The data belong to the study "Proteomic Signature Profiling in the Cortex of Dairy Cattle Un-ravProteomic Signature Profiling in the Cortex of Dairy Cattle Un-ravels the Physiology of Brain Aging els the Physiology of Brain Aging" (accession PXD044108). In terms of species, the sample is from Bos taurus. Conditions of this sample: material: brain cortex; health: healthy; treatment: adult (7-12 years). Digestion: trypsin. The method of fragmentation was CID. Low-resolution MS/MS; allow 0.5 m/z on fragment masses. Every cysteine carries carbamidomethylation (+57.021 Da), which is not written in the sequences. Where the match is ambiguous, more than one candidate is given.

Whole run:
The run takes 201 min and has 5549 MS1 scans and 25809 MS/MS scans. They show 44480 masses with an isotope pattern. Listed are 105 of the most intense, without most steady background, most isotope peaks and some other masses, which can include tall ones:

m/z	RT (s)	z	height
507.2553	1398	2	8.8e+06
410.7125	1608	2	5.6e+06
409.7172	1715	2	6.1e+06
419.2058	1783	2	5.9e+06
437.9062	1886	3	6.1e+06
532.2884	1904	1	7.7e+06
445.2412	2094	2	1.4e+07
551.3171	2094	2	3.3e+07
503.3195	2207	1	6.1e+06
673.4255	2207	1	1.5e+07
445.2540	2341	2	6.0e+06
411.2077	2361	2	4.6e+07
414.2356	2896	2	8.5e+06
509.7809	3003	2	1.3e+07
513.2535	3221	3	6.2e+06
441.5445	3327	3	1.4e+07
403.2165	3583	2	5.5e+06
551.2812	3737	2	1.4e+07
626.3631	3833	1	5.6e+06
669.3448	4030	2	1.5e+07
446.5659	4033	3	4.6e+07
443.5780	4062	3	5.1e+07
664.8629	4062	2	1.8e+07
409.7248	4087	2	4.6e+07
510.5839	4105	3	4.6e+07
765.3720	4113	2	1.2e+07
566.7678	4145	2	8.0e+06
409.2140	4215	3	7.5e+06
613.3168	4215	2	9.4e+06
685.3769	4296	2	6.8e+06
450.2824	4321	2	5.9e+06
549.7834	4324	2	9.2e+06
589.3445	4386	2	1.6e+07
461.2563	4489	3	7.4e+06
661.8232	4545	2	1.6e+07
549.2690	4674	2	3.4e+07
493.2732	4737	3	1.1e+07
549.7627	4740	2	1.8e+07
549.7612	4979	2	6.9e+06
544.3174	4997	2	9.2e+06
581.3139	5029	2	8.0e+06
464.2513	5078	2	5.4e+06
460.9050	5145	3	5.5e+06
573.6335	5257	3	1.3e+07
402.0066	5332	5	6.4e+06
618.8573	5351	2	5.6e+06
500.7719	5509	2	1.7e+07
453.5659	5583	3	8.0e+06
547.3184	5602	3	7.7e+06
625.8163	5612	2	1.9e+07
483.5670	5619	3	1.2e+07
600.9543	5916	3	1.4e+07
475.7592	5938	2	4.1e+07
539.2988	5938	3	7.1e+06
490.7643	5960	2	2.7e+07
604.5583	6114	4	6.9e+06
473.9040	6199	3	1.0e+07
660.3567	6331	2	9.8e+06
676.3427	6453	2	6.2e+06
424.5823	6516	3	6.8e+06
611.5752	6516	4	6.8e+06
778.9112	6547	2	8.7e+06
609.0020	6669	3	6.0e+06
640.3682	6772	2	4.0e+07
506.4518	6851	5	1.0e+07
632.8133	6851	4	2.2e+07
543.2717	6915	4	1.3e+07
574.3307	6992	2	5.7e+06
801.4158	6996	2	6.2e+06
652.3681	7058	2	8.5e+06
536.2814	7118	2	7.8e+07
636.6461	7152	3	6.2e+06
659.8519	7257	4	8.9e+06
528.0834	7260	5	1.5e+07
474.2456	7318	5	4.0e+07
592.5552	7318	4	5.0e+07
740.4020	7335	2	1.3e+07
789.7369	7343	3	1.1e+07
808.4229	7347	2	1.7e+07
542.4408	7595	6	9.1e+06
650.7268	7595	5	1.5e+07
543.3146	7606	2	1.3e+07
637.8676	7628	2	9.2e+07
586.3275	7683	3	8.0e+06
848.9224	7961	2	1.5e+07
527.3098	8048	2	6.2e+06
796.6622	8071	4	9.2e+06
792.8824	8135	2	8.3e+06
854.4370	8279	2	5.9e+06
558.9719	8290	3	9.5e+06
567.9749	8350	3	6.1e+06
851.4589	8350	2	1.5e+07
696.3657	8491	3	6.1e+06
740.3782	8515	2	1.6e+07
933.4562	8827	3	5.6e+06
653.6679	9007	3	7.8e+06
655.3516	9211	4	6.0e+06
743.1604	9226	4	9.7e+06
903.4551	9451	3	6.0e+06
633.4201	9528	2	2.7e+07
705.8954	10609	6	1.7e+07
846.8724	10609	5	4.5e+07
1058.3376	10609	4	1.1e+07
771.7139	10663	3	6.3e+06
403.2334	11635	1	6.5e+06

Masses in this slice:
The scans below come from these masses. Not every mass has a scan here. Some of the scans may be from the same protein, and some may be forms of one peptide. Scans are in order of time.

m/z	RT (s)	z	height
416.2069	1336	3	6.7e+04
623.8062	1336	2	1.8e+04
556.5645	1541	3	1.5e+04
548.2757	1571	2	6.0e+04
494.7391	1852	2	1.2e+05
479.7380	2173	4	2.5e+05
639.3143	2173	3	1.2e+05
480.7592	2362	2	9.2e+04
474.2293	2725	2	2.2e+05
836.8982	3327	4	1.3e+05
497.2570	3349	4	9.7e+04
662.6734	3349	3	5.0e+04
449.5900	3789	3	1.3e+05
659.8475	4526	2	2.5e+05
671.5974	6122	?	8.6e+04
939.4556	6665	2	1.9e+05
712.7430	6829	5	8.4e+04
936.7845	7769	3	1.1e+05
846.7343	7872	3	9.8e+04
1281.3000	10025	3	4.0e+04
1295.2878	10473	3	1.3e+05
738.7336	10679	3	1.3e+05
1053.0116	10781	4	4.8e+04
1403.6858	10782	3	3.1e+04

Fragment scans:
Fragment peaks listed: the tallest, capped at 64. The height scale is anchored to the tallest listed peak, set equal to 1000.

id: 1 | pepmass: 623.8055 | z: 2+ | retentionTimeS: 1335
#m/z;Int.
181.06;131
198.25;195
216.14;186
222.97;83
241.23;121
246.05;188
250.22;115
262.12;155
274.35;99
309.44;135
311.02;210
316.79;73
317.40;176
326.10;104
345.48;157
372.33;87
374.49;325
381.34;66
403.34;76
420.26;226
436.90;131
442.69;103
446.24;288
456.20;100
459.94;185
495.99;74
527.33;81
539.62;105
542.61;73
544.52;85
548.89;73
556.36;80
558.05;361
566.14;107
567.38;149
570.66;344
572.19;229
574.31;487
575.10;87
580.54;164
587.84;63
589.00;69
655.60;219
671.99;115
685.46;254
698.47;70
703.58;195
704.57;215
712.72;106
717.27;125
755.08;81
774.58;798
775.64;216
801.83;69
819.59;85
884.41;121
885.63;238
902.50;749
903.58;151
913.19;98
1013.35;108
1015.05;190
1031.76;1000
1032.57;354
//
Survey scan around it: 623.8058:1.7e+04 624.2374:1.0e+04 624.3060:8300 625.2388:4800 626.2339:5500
Best candidate: SKEQAEQEAAR 0.99
From: Plectin (PLEC, A0A3Q1MRS3)
Ions assigned: 1031.76 is y(9), 774.58 is y(7), 902.50 is y(8), 574.31 is y(5), 1032.57 is y(9) iso1, 446.24 is y(4), 775.64 is y(7) iso1, 198.25 is b(2)-H2O, 703.58 is y(6), 246.05 is y(2), 216.14 is b(2), 317.40 is y(3), 580.54 is y(10)++, 345.48 is b(3), 903.58 is y(8) iso1, 456.20 is b(4)-NH3, 544.52 is b(5), 527.33 is b(5)-NH3, 556.36 is y(5)-H2O

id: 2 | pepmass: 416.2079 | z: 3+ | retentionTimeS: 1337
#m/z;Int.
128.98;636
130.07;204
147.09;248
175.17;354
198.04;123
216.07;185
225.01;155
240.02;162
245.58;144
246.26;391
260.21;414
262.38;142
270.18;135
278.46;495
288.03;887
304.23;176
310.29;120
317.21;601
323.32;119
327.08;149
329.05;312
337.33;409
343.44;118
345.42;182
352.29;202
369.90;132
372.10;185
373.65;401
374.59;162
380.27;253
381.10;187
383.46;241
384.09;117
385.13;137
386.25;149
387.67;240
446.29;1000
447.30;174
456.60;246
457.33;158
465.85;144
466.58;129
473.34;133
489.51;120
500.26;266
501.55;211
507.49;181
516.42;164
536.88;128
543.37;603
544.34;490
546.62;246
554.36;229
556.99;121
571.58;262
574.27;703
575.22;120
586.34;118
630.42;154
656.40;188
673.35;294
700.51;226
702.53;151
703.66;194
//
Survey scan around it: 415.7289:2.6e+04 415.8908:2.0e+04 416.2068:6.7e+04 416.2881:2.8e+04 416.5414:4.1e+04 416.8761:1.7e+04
The same neutral mass as scan 1, at another charge and at about the same time. Shared peaks include that scan's y(2), y(3), y(4) and y(5).
Best candidate: SKEQAEQEAAR 0.99
From: Plectin (PLEC, A0A3Q1MRS3)
Ions assigned: 446.29 is y(4), 288.03 is y(5)++, 574.27 is y(5), 317.21 is y(3), 337.33 is b(6)++, 246.26 is y(2), 175.17 is y(1), 673.35 is b(6), 501.55 is b(9)++, 352.29 is y(6)++, 447.30 is y(4) iso1, 516.42 is y(9)++, 465.85 is b(8)++, 473.34 is b(4), 536.88 is b(10)++, 575.22 is y(5) iso1

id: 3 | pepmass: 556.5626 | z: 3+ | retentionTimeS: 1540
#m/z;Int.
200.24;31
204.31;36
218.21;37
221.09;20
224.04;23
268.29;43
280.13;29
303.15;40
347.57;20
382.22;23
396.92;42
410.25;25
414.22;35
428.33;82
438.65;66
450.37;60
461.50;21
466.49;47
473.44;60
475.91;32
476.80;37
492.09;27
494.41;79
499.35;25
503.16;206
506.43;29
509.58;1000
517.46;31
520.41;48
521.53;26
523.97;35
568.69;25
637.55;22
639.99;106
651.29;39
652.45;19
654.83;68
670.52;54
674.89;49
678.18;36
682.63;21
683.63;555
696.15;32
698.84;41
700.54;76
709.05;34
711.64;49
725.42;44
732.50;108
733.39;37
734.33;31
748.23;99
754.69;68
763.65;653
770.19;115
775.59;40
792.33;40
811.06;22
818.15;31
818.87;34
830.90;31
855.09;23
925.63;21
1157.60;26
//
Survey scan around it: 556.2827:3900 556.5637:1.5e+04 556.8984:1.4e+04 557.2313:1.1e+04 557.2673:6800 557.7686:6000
Best candidate: AACSCNQKPCSCPK 0.99
From: Glutamate decarboxylase 2 (GAD2, F1N6X2)
Ions assigned: 509.58 is b(9)++ or y(12)+++, 763.65 is y(12)++, 683.63 is y(11)++, 503.16 is y(8)++, 639.99 is y(10)++, 748.23 is y(6), 792.33 is b(7), 303.15 is b(3), 651.29 is y(5), 652.45 is y(5) iso1

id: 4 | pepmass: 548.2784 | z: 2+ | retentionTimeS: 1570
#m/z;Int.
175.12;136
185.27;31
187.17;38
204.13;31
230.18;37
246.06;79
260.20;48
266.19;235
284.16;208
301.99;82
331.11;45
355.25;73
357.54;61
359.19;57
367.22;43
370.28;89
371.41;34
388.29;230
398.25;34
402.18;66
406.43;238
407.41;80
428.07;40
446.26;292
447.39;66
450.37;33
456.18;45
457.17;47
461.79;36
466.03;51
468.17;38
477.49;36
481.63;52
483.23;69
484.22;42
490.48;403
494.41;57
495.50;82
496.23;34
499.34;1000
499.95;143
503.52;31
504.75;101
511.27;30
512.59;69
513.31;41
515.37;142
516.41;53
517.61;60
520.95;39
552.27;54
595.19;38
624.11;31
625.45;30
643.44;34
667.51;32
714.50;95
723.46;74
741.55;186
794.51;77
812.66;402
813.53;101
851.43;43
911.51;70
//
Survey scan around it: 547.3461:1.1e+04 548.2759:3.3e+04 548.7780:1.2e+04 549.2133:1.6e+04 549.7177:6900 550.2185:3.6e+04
Best candidate: WPAKDSYTK 0.90
From: Homologue of human Hr44 (hr44h, Q9GL34)
Ions assigned: 812.66 is y(7), 266.19 is b(2)-H2O, 284.16 is b(2), 741.55 is y(6), 813.53 is y(7) iso1, 794.51 is y(7)-H2O, 723.46 is y(6)-H2O, 355.25 is b(3), 483.23 is b(4), 230.18 is y(2)-H2O, 667.51 is b(6)-H2O

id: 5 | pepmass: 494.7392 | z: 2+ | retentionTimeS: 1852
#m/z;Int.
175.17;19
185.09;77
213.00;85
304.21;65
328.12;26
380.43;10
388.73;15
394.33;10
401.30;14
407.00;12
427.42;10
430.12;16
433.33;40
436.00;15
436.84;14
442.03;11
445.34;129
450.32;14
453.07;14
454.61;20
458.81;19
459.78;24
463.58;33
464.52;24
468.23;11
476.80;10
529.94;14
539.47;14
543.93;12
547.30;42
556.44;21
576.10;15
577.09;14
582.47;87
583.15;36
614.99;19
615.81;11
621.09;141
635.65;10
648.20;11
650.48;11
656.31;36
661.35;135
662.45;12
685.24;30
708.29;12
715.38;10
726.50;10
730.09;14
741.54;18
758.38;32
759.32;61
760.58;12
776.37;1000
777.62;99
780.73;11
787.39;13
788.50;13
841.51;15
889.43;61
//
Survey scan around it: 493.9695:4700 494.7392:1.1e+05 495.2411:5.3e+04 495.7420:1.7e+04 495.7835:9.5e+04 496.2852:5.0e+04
Best candidate: VLDNNEER 0.99
From: Glutamate decarboxylase 2 (GAD2, F1N6X2)
Ions assigned: 776.37 is y(6), 661.35 is y(5), 445.34 is y(7)++, 213.00 is b(2), 185.09 is a(2), 304.21 is y(2), 889.43 is y(7), 759.32 is y(6)-NH3, 547.30 is y(4), 433.33 is y(3), 758.38 is y(6)-H2O, 685.24 is b(6), 328.12 is b(3), 556.44 is b(5), 662.45 is y(5) iso1

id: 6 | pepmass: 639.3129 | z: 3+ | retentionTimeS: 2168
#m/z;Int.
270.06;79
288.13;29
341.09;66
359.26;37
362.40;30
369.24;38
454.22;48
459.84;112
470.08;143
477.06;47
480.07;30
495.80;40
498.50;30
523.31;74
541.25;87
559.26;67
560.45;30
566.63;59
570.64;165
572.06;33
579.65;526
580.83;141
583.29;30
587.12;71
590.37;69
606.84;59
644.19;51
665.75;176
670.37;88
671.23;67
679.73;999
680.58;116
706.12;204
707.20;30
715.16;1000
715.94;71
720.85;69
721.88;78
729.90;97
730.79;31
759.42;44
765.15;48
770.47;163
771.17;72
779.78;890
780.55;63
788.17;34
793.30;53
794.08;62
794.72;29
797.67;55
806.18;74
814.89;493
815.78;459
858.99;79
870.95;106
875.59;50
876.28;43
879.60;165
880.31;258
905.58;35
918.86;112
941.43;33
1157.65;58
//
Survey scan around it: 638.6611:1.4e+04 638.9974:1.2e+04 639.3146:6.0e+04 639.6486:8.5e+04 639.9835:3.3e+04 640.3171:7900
Best candidate: ASEAEAAEPAAPTKDDKSK 0.99
From: Brain acid soluble protein 1 (BASP1, P80724)
Ions assigned: 715.16 is y(14)++, 679.73 is y(13)++, 779.78 is y(15)++, 579.65 is y(11)++, 814.89 is y(16)++, 706.12 is y(14)-H2O++, 879.60 is y(17)++, 570.64 is y(11)-H2O++ or y(11)-NH3++, 770.47 is y(15)-H2O++, 470.08 is b(5)-H2O, 459.84 is y(8)++, 670.37 is y(13)-H2O++, 541.25 is b(6)-H2O, 559.26 is b(6), 1157.65 is y(11), 759.42 is b(8), 359.26 is b(4), 362.40 is y(3), 560.45 is b(6) iso1, 288.13 is b(3)

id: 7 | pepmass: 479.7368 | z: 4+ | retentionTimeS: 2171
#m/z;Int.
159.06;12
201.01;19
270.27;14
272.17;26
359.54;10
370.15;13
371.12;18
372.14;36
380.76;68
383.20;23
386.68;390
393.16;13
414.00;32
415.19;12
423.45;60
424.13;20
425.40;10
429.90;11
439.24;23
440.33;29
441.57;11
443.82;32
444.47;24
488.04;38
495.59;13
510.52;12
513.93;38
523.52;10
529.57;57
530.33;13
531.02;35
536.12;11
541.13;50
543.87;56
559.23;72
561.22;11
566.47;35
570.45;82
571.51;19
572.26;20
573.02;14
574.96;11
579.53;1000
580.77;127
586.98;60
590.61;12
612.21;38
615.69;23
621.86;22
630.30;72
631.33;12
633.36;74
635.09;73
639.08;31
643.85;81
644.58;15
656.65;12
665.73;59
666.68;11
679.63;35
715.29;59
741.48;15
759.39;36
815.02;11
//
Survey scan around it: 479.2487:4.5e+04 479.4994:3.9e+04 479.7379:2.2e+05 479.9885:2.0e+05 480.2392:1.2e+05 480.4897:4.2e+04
Same neutral mass as scan 6, in a different charge state and at about the same time. Shared peaks include that scan's b(6), b(8), y(11)++ and y(13)++.
Best candidate: ASEAEAAEPAAPTKDDKSK 0.99
From: Brain acid soluble protein 1 (BASP1, P80724)
Ions assigned: 579.53 is y(11)++, 386.68 is y(11)+++, 570.45 is y(11)-H2O++, 643.85 is y(12)++, 630.30 is b(7), 559.23 is b(6), 612.21 is b(7)-H2O, 759.39 is b(8), 679.63 is y(13)++, 531.02 is y(10)++, 631.33 is b(7) iso1

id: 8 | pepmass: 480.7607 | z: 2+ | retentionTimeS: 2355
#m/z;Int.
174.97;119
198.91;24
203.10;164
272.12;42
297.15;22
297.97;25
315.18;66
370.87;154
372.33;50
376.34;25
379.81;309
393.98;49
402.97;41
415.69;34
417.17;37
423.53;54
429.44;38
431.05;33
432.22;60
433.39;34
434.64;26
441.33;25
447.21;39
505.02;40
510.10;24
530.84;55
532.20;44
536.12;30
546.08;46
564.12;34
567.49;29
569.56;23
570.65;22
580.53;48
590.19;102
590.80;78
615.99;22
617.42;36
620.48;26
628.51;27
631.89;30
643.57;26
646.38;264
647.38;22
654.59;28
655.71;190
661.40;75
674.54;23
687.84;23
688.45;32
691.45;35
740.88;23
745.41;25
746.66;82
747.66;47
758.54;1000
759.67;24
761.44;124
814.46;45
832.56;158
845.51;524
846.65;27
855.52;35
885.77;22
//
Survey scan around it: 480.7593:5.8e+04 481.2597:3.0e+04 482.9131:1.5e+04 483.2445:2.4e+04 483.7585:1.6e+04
Best candidate: DSVLLGNSR 0.85
From: Adenomatous polyposis coli protein (APC, A0A3Q1LMC7)
Ions assigned: 758.54 is y(7), 845.51 is y(8), 379.81 is y(7)++, 203.10 is b(2), 370.87 is y(7)-H2O++, 174.97 is y(1) or a(2), 846.65 is y(8) iso1, 376.34 is y(3), 759.67 is y(7) iso1

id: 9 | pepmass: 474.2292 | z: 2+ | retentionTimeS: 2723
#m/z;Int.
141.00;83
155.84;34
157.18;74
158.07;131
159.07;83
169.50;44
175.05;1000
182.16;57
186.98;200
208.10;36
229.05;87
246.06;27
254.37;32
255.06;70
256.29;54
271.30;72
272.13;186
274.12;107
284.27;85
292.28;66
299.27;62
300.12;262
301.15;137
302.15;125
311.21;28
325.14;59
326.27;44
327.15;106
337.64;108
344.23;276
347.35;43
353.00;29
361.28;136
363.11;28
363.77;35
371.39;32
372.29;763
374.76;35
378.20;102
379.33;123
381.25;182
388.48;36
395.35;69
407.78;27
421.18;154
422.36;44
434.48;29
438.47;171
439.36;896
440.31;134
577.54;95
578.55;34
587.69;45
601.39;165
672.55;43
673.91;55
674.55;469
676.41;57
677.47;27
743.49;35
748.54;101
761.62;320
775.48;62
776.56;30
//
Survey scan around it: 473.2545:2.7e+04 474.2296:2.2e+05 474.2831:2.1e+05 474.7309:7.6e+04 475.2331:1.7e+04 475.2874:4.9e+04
Best candidate: DASPVMAEK 0.90
From: Microtubule-associated protein (MAP2, F1MEW3)
Ions assigned: 372.29 is y(7)-H2O++, 674.55 is y(6), 761.62 is y(7), 186.98 is b(2), 381.25 is y(7)++, 601.39 is b(6), 274.12 is b(3), 577.54 is y(5), 347.35 is y(3), 672.55 is b(7), 743.49 is y(7)-H2O, 578.55 is y(5) iso1, 371.39 is b(4)

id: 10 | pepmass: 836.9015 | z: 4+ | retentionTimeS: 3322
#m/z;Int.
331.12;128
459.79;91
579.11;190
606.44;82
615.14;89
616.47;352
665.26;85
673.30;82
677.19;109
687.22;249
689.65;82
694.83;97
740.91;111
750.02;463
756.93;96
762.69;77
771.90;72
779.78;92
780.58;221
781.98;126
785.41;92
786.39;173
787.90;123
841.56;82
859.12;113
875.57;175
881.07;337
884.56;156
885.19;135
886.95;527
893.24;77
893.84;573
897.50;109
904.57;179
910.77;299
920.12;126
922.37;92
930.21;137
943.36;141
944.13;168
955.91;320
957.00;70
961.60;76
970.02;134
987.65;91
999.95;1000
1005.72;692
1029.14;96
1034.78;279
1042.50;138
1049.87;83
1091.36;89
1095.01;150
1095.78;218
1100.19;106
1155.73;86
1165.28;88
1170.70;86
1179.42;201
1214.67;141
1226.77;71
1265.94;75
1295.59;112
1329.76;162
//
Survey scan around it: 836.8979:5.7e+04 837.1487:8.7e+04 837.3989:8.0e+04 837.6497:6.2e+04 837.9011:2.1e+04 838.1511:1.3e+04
Best candidate: SDGAPASDSKPSSTEAAPSSKETPAATEAPSSTPK 0.90
From: Brain acid soluble protein 1 (BASP1, P80724)
Ions assigned: 1005.72 is y(31)+++, 893.84 is y(18)++, 886.95 is b(28)+++, 616.47 is y(6), 687.22 is y(7), 780.58 is b(17)++, 1179.42 is b(25)++, 1329.76 is b(28)++, 1095.01 is b(23)++, 1214.67 is b(26)++, 1042.50 is y(11)-NH3 or y(33)-H2O+++, 331.12 is b(4), 1029.14 is y(21)++, 673.30 is a(8), 762.69 is b(24)+++

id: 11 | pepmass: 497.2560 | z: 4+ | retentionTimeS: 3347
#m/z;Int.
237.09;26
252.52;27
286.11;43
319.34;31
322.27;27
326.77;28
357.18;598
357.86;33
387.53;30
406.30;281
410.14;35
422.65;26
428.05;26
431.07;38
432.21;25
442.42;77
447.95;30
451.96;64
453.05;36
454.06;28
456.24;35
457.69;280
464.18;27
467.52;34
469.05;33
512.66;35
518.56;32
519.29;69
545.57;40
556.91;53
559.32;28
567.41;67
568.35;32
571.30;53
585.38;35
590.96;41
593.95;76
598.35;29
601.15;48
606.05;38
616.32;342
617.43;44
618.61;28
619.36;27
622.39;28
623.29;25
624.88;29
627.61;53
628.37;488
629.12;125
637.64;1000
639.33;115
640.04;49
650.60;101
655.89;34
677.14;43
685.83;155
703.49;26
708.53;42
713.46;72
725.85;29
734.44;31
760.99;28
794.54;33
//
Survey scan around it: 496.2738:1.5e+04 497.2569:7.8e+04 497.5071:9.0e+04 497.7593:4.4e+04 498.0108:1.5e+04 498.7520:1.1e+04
Best candidate: VKDEVSAEKEASPPISGDK 0.99
From: Microtubule-associated protein (MAP2, F1MEW3)
Ions assigned: 637.64 is b(12)++, 357.18 is y(7)++, 628.37 is b(12)-H2O++, 616.32 is y(6), 406.30 is y(4), 457.69 is b(13)+++, 685.83 is b(13)++, 713.46 is y(7), 519.29 is y(5), 571.30 is b(5), 617.43 is y(6) iso1, 598.35 is y(6)-H2O

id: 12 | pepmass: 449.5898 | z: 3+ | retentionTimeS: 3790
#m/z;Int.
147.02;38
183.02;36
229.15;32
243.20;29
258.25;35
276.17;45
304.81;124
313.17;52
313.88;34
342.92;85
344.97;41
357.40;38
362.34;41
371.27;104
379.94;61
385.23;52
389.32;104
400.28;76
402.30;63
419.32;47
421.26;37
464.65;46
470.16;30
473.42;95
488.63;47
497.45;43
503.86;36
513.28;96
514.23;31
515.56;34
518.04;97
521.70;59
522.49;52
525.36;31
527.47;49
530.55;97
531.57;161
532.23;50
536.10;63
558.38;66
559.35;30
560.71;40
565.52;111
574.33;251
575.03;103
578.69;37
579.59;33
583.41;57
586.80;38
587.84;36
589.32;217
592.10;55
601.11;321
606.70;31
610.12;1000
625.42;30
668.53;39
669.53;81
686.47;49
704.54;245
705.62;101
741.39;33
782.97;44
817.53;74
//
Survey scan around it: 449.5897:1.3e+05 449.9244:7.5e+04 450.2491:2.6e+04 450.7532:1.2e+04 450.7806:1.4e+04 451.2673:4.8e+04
Best candidate: KASDKLDTVLEK 0.99
From: Microtubule-associated protein (MAP2, F1MEW3)
Ions assigned: 610.12 is y(11)++, 601.11 is b(11)++, 574.33 is y(10)++, 704.54 is y(6), 589.32 is y(5), 565.52 is y(10)-H2O++, 389.32 is y(3), 705.62 is y(6) iso1, 530.55 is b(5), 513.28 is b(5)-NH3, 473.42 is y(8)++, 817.53 is y(7), 402.30 is b(4), 276.17 is y(2), 258.25 is y(2)-H2O, 514.23 is b(5)-NH3 iso1

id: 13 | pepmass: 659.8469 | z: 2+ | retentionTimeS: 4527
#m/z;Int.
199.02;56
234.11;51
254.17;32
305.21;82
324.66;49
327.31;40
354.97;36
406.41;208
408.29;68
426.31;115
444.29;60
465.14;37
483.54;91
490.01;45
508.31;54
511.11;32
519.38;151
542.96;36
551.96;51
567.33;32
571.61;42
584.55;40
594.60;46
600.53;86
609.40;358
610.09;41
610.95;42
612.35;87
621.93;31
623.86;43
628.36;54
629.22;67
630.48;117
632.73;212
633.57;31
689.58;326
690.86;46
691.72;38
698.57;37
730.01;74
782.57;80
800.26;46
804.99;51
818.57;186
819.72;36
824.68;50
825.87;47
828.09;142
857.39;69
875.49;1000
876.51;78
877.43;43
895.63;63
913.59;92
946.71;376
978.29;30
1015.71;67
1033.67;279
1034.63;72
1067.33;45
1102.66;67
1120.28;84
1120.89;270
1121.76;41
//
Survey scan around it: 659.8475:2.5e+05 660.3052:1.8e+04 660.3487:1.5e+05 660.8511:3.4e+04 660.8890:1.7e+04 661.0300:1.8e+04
Best candidate: TPSSAGEGLLTASK 0.99
From: Microtubule-associated protein (MAP2, F1MEW3)
Ions assigned: 875.49 is y(9), 946.71 is y(10), 609.40 is y(13)++, 689.58 is y(7), 1033.67 is y(11), 1120.89 is y(12), 632.73 is y(6), 406.41 is y(4), 818.57 is y(8), 519.38 is y(5), 630.48 is b(7), 426.31 is b(5)-H2O, 913.59 is b(10), 483.54 is b(6)-H2O, 612.35 is b(7)-H2O, 600.53 is y(13)-H2O++, 305.21 is y(3), 782.57 is b(9)-H2O, 876.51 is y(9) iso1, 1034.63 is y(11) iso1, 1015.71 is y(11)-H2O, 1102.66 is y(12)-H2O, 895.63 is b(10)-H2O, 444.29 is b(5), 234.11 is y(2), 1121.76 is y(12) iso1, 819.72 is y(8) iso1, 633.57 is y(6) iso1

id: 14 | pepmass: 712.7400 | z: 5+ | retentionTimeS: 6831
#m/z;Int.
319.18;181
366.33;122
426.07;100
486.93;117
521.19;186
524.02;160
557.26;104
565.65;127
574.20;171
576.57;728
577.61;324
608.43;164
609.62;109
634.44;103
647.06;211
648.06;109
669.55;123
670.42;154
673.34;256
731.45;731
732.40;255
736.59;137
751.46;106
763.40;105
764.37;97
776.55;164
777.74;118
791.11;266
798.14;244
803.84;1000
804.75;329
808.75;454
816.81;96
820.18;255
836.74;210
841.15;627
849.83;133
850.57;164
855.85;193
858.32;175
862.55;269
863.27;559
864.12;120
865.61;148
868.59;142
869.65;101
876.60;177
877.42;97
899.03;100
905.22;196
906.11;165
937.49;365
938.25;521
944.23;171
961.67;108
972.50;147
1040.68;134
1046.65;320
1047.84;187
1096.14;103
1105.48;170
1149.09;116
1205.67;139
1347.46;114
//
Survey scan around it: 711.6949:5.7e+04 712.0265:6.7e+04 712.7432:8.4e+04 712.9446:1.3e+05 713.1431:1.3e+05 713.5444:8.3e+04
Best candidate: LSEACAHLRDPDCLLVATDRDPWHPLSDGSR 0.99
From: Chronophin (PDXP, Q3ZBF9)
Ions assigned: 803.84 is b(21)+++, 731.45 is y(7), 576.57 is y(10)++, 820.18 is b(14)++ or y(14)++, 732.40 is y(7) iso1, 905.22 is y(16)++, 855.85 is y(15)++, 521.19 is y(5), 319.18 is y(3), 876.60 is b(15)++, 868.59 is y(8), 366.33 is y(7)++, 961.67 is y(17)++ or b(17)++, 763.40 is b(13)++, 634.44 is y(6), 869.65 is y(8) iso1

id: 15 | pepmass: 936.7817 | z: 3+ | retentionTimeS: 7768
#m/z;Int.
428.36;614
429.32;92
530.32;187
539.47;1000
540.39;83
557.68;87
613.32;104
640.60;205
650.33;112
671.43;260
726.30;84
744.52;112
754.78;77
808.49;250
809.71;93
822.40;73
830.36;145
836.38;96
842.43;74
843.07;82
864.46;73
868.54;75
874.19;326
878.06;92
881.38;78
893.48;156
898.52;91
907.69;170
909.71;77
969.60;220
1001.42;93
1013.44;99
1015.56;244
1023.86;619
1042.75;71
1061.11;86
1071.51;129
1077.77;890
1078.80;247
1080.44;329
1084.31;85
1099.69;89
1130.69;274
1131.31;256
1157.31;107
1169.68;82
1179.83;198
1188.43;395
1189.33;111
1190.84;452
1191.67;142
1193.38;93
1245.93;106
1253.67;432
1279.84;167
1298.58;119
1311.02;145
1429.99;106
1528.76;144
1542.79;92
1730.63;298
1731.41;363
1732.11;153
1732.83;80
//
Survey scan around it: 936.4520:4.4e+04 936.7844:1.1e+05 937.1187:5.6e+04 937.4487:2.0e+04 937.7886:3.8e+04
Best candidate: STLMDTLFN[+0.9840]TKFESDPATHNEPGVR 0.70 or STLMDTLFNTKFESDPATHNEPGVR at M+1 0.15
From: Septin-11 (SEPTIN11, A2VE99)
Ions assigned under the best match: 539.47 is y(10)++ or y(5)-H2O, 1077.77 is y(10), 1023.86 is y(18)++, 428.36 is y(4), 1190.84 is b(21)++, 1253.67 is b(11), 1188.43 is y(21)++, 1080.44 is y(19)++, 874.19 is y(23)+++, 671.43 is y(6), 1131.31 is y(20)++, 808.49 is y(7), 1078.80 is y(10) iso1, 640.60 is y(12)++, 1179.83 is y(21)-H2O++, 530.32 is b(5)-H2O, 1279.84 is y(12), 1311.02 is y(23)++, 744.52 is b(7)-H2O, 1001.42 is b(18)++, 429.32 is y(4) iso1, 881.38 is a(8), 754.78 is y(20)+++, 842.43 is y(15)++

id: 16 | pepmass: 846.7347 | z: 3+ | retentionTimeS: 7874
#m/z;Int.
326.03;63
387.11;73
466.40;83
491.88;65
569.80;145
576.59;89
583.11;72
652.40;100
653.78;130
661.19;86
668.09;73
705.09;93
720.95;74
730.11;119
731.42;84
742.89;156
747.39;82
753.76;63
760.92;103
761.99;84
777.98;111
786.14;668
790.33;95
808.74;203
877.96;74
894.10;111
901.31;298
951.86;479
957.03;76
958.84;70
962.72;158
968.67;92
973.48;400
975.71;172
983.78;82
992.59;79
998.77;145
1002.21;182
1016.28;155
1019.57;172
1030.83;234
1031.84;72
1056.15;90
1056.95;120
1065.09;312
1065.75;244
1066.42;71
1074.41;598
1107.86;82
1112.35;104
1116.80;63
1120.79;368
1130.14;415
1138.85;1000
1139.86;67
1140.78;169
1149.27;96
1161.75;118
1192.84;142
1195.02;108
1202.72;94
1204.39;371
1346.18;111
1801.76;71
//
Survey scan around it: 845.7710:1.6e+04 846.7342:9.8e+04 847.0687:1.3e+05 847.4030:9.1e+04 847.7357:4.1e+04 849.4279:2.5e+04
Best candidate: MMESGTTMVSYQPLGDKVNFFR 0.99
From: Glutamate decarboxylase 2 (GAD2, F1N6X2)
Ions assigned: 1138.85 is y(20)++, 786.14 is y(13)++, 1074.41 is y(19)++, 951.86 is y(16)++, 1204.39 is y(21)++, 1065.09 is y(19)-H2O++, 901.31 is y(15)++, 1030.83 is y(18)++, 1002.21 is y(17)++, 1192.84 is y(10), 1195.02 is y(21)-H2O++, 661.19 is y(11)++, 583.11 is y(4), 491.88 is y(8)++

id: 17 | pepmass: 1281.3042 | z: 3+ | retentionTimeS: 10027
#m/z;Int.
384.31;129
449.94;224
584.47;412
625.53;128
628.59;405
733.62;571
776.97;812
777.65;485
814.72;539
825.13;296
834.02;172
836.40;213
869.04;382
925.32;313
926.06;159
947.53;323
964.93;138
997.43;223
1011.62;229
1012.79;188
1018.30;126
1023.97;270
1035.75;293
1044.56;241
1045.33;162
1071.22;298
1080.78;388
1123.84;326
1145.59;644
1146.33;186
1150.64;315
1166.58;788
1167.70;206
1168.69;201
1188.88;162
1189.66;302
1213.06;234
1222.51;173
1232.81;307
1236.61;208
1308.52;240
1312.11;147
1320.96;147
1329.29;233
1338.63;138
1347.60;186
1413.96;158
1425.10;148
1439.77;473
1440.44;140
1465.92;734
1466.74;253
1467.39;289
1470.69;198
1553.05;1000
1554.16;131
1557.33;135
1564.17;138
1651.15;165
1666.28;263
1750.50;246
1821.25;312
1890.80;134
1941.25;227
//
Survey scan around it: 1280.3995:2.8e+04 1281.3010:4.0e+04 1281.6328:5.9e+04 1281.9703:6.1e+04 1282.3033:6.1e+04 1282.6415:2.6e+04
Best candidate: TLYEEAEEANDLSQQVATLAISPTTPGPTWPGDALR 0.90
From: Neurochondrin (NCDN, Q2KJ97)
Ions assigned: 1553.05 is y(15), 1166.58 is y(11), 1465.92 is y(14) or b(13), 1145.59 is b(21)++, 733.62 is y(14)++ or b(13)++, 814.72 is y(7), 628.59 is y(6), 869.04 is y(17)++, 947.53 is b(8)-H2O, 1150.64 is b(10), 1821.25 is b(16), 1232.81 is y(24)++, 1666.28 is y(16), 1011.62 is y(20)++, 997.43 is b(18)++, 836.40 is b(7), 1167.70 is y(11) iso1, 1554.16 is y(15) iso1

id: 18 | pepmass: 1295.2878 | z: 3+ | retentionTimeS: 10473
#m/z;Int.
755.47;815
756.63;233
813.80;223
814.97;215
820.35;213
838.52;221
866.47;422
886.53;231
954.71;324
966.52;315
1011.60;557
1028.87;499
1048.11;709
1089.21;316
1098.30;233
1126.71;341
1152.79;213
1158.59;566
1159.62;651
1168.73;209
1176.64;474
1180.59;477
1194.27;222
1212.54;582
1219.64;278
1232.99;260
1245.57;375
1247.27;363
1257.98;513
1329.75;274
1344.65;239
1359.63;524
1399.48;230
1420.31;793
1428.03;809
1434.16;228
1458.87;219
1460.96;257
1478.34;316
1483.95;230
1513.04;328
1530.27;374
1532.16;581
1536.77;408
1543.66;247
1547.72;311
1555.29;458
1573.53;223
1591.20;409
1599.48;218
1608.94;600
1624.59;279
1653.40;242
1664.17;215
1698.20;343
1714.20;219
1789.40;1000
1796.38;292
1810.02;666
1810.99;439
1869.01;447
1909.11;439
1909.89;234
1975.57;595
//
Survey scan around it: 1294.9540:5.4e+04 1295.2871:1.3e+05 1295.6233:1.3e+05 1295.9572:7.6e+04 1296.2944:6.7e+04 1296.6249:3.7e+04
Best candidate: DLDKANYLSQALQAGTVWVN[+0.9840]CYDVFGAQSPFGGYK 0.35 or DLDKANYLSQALQAGTVWVNCYDVFGAQSPFGGYK at M+1 0.30 or DLDKANYLSQALQ[+0.9840]AGTVWVNCYDVFGAQSPFGGYK 0.05
From: Aldehyde dehydrogenase, mitochondrial (ALDH2, P20000), if the peptide is right
Ions assigned under the best match: 755.47 is y(7), 1608.94 is b(29)++, 1212.54 is y(22)++, 1532.16 is b(14), 1158.59 is y(11), 1011.60 is y(10), 1257.98 is y(12), 954.71 is y(9), 1219.64 is b(11) or y(33)+++, 1460.96 is b(13), 1098.30 is y(19)++, 756.63 is y(7) iso1, 820.35 is b(7)

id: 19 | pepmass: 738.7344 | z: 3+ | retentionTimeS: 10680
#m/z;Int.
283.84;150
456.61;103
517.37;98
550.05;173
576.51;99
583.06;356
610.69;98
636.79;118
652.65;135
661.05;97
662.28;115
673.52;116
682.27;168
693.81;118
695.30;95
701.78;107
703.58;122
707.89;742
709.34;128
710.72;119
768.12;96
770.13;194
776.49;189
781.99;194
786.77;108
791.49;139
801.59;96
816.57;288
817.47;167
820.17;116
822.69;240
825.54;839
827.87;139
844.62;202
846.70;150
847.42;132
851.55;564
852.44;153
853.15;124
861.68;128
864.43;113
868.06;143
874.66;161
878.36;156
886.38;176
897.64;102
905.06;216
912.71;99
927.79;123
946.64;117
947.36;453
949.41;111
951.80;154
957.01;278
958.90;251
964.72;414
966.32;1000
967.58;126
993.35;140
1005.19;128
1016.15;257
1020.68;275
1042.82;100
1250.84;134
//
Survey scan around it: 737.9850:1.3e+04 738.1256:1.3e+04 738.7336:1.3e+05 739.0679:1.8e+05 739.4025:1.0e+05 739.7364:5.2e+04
Best candidate: ALVPAAELLESGVIDWDLFR 0.90
From: Plectin (PLEC, A0A3Q1MRS3)
Ions assigned: 966.32 is y(17)++, 851.55 is y(6), 947.36 is b(18)++, 964.72 is y(7), 1020.68 is b(19)++, 781.99 is y(13)++, 878.36 is b(9), 852.44 is y(6) iso1, 846.70 is y(14)++, 1250.84 is b(13), 673.52 is b(14)-H2O++, 576.51 is b(12)++

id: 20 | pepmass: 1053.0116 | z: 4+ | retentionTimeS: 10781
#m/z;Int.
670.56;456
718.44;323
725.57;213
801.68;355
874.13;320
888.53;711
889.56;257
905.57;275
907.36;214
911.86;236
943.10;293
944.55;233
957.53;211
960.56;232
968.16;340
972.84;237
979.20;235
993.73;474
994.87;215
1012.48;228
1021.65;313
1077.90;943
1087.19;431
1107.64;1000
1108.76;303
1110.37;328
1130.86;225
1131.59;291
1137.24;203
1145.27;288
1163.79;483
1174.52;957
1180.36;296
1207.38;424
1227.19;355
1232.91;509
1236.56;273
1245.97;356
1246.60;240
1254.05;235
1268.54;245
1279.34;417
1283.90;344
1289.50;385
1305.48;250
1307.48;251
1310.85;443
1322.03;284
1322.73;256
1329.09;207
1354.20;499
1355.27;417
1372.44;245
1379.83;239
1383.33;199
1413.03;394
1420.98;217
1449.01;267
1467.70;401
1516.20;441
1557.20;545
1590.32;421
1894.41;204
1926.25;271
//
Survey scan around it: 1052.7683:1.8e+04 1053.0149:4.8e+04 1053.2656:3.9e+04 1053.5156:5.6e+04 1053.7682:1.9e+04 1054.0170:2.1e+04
Best candidate: QFLLDSGYFSDNILCHFCASMISGLVTTAASMPVDIVK at M+1 0.30 or Q[+0.9840]FLLDSGYFSDNILCHFCASMISGLVTTAASMPVDIVK 0.25 or QFLLDSGYFSDN[+0.9840]ILCHFCASMISGLVTTAASMPVDIVK 0.20
From: Mitochondrial 2-oxoglutarate/malate carrier protein (SLC25A11, P22292), if the peptide is right
Ions assigned under the best match: 888.53 is y(8), 1232.91 is y(12), 1354.20 is b(23)++, 670.56 is y(6), 1310.85 is b(22)++, 801.68 is y(7), 1131.59 is y(11), 1145.27 is b(19)++, 1236.56 is y(34)+++, 889.56 is y(8) iso1, 1254.05 is b(21)++, 960.56 is y(19)++

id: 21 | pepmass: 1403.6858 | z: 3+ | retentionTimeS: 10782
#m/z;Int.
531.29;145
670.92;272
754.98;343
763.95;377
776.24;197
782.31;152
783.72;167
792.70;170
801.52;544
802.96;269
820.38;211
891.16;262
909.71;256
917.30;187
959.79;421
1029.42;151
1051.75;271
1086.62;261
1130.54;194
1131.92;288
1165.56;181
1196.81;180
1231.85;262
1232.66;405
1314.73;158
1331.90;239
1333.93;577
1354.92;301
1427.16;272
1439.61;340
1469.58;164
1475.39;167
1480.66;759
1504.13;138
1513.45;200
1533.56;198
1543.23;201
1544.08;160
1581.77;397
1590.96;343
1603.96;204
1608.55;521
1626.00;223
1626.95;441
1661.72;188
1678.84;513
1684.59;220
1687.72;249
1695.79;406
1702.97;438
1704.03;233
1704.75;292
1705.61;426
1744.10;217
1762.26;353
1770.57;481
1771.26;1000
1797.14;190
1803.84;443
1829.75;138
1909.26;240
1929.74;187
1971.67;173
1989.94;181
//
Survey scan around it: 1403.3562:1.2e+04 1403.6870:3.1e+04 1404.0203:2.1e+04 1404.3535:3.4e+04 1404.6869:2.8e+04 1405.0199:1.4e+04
Best candidate: QFLLDSGYFSDN[+0.9840]ILCHFCASMISGLVTTAASMPVDIVK 0.35 or QFLLDSGYFSDNILCHFCASMISGLVTTAASMPVDIVK at M+1 0.20
From: Mitochondrial 2-oxoglutarate/malate carrier protein (SLC25A11, P22292), if the peptide is right
Ions assigned under the best match: 801.52 is y(7), 1770.57 is b(32)++, 959.79 is y(9), 1232.66 is y(12), 1439.61 is b(25)++, 1354.92 is y(25)++ or b(23)++, 1704.75 is b(31)++, 1131.92 is y(11), 1331.90 is y(13), 1626.00 is b(29)++, 1797.14 is y(33)++, 1661.72 is b(30)++, 917.30 is y(18)++, 783.72 is y(7)-H2O, 1314.73 is y(13)-NH3

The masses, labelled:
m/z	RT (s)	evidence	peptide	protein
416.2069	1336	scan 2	SKEQAEQEAAR	PLEC
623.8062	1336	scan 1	SKEQAEQEAAR	PLEC
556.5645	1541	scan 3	AACSCNQKPCSCPK	GAD2
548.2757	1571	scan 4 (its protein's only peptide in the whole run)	WPAKDSYTK	hr44h (rests on one peptide)
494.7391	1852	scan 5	VLDNNEER	GAD2
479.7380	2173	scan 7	ASEAEAAEPAAPTKDDKSK	BASP1
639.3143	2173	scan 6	ASEAEAAEPAAPTKDDKSK	BASP1
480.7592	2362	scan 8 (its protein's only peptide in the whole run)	DSVLLGNSR	APC (rests on one peptide)
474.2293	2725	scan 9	DASPVMAEK	MAP2
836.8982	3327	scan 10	SDGAPASDSKPSSTEAAPSSKETPAATEAPSSTPK	BASP1
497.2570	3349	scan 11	VKDEVSAEKEASPPISGDK	MAP2
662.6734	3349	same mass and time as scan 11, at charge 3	VKDEVSAEKEASPPISGDK	MAP2
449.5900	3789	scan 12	KASDKLDTVLEK	MAP2
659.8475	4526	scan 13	TPSSAGEGLLTASK	MAP2
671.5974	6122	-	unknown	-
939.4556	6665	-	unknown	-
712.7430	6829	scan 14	LSEACAHLRDPDCLLVATDRDPWHPLSDGSR	PDXP
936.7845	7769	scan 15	STLMDTLFN[+0.9840]TKFESDPATHNEPGVR (modification uncertain)	SEPTIN11
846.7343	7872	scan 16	MMESGTTMVSYQPLGDKVNFFR	GAD2
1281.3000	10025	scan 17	TLYEEAEEANDLSQQVATLAISPTTPGPTWPGDALR	NCDN
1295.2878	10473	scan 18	DLDKANYLSQALQAGTVWVN[+0.9840]CYDVFGAQSPFGGYK (only a guess)	ALDH2, if the peptide is right
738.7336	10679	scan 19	ALVPAAELLESGVIDWDLFR	PLEC
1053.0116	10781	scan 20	QFLLDSGYFSDNILCHFCASMISGLVTTAASMPVDIVK at M+1 (only a guess)	SLC25A11, if the peptide is right
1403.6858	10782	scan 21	QFLLDSGYFSDN[+0.9840]ILCHFCASMISGLVTTAASMPVDIVK (only a guess)	SLC25A11, if the peptide is right

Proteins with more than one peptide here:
- Scans 1, 2 and 19: 2 peptides of Plectin (PLEC, A0A3Q1MRS3). These scans cover residues 2128-2138 and 3144-3163 of its 4712 residues.
- Scans 3, 5 and 16: 3 peptides of Glutamate decarboxylase 2 (GAD2, F1N6X2). These scans cover residues 71-84, 515-522 and 537-558 of its 585 residues.
- Scans 6, 7 and 10: 2 peptides of Brain acid soluble protein 1 (BASP1, P80724). These scans cover residues 125-143 and 164-198 of its 227 residues.
- Scans 9, 11, 12 and 13: 4 peptides of Microtubule-associated protein (MAP2, F1MEW3). These scans cover residues 310-323, 1093-1111, 1123-1134 and 1177-1185 of its 2001 residues.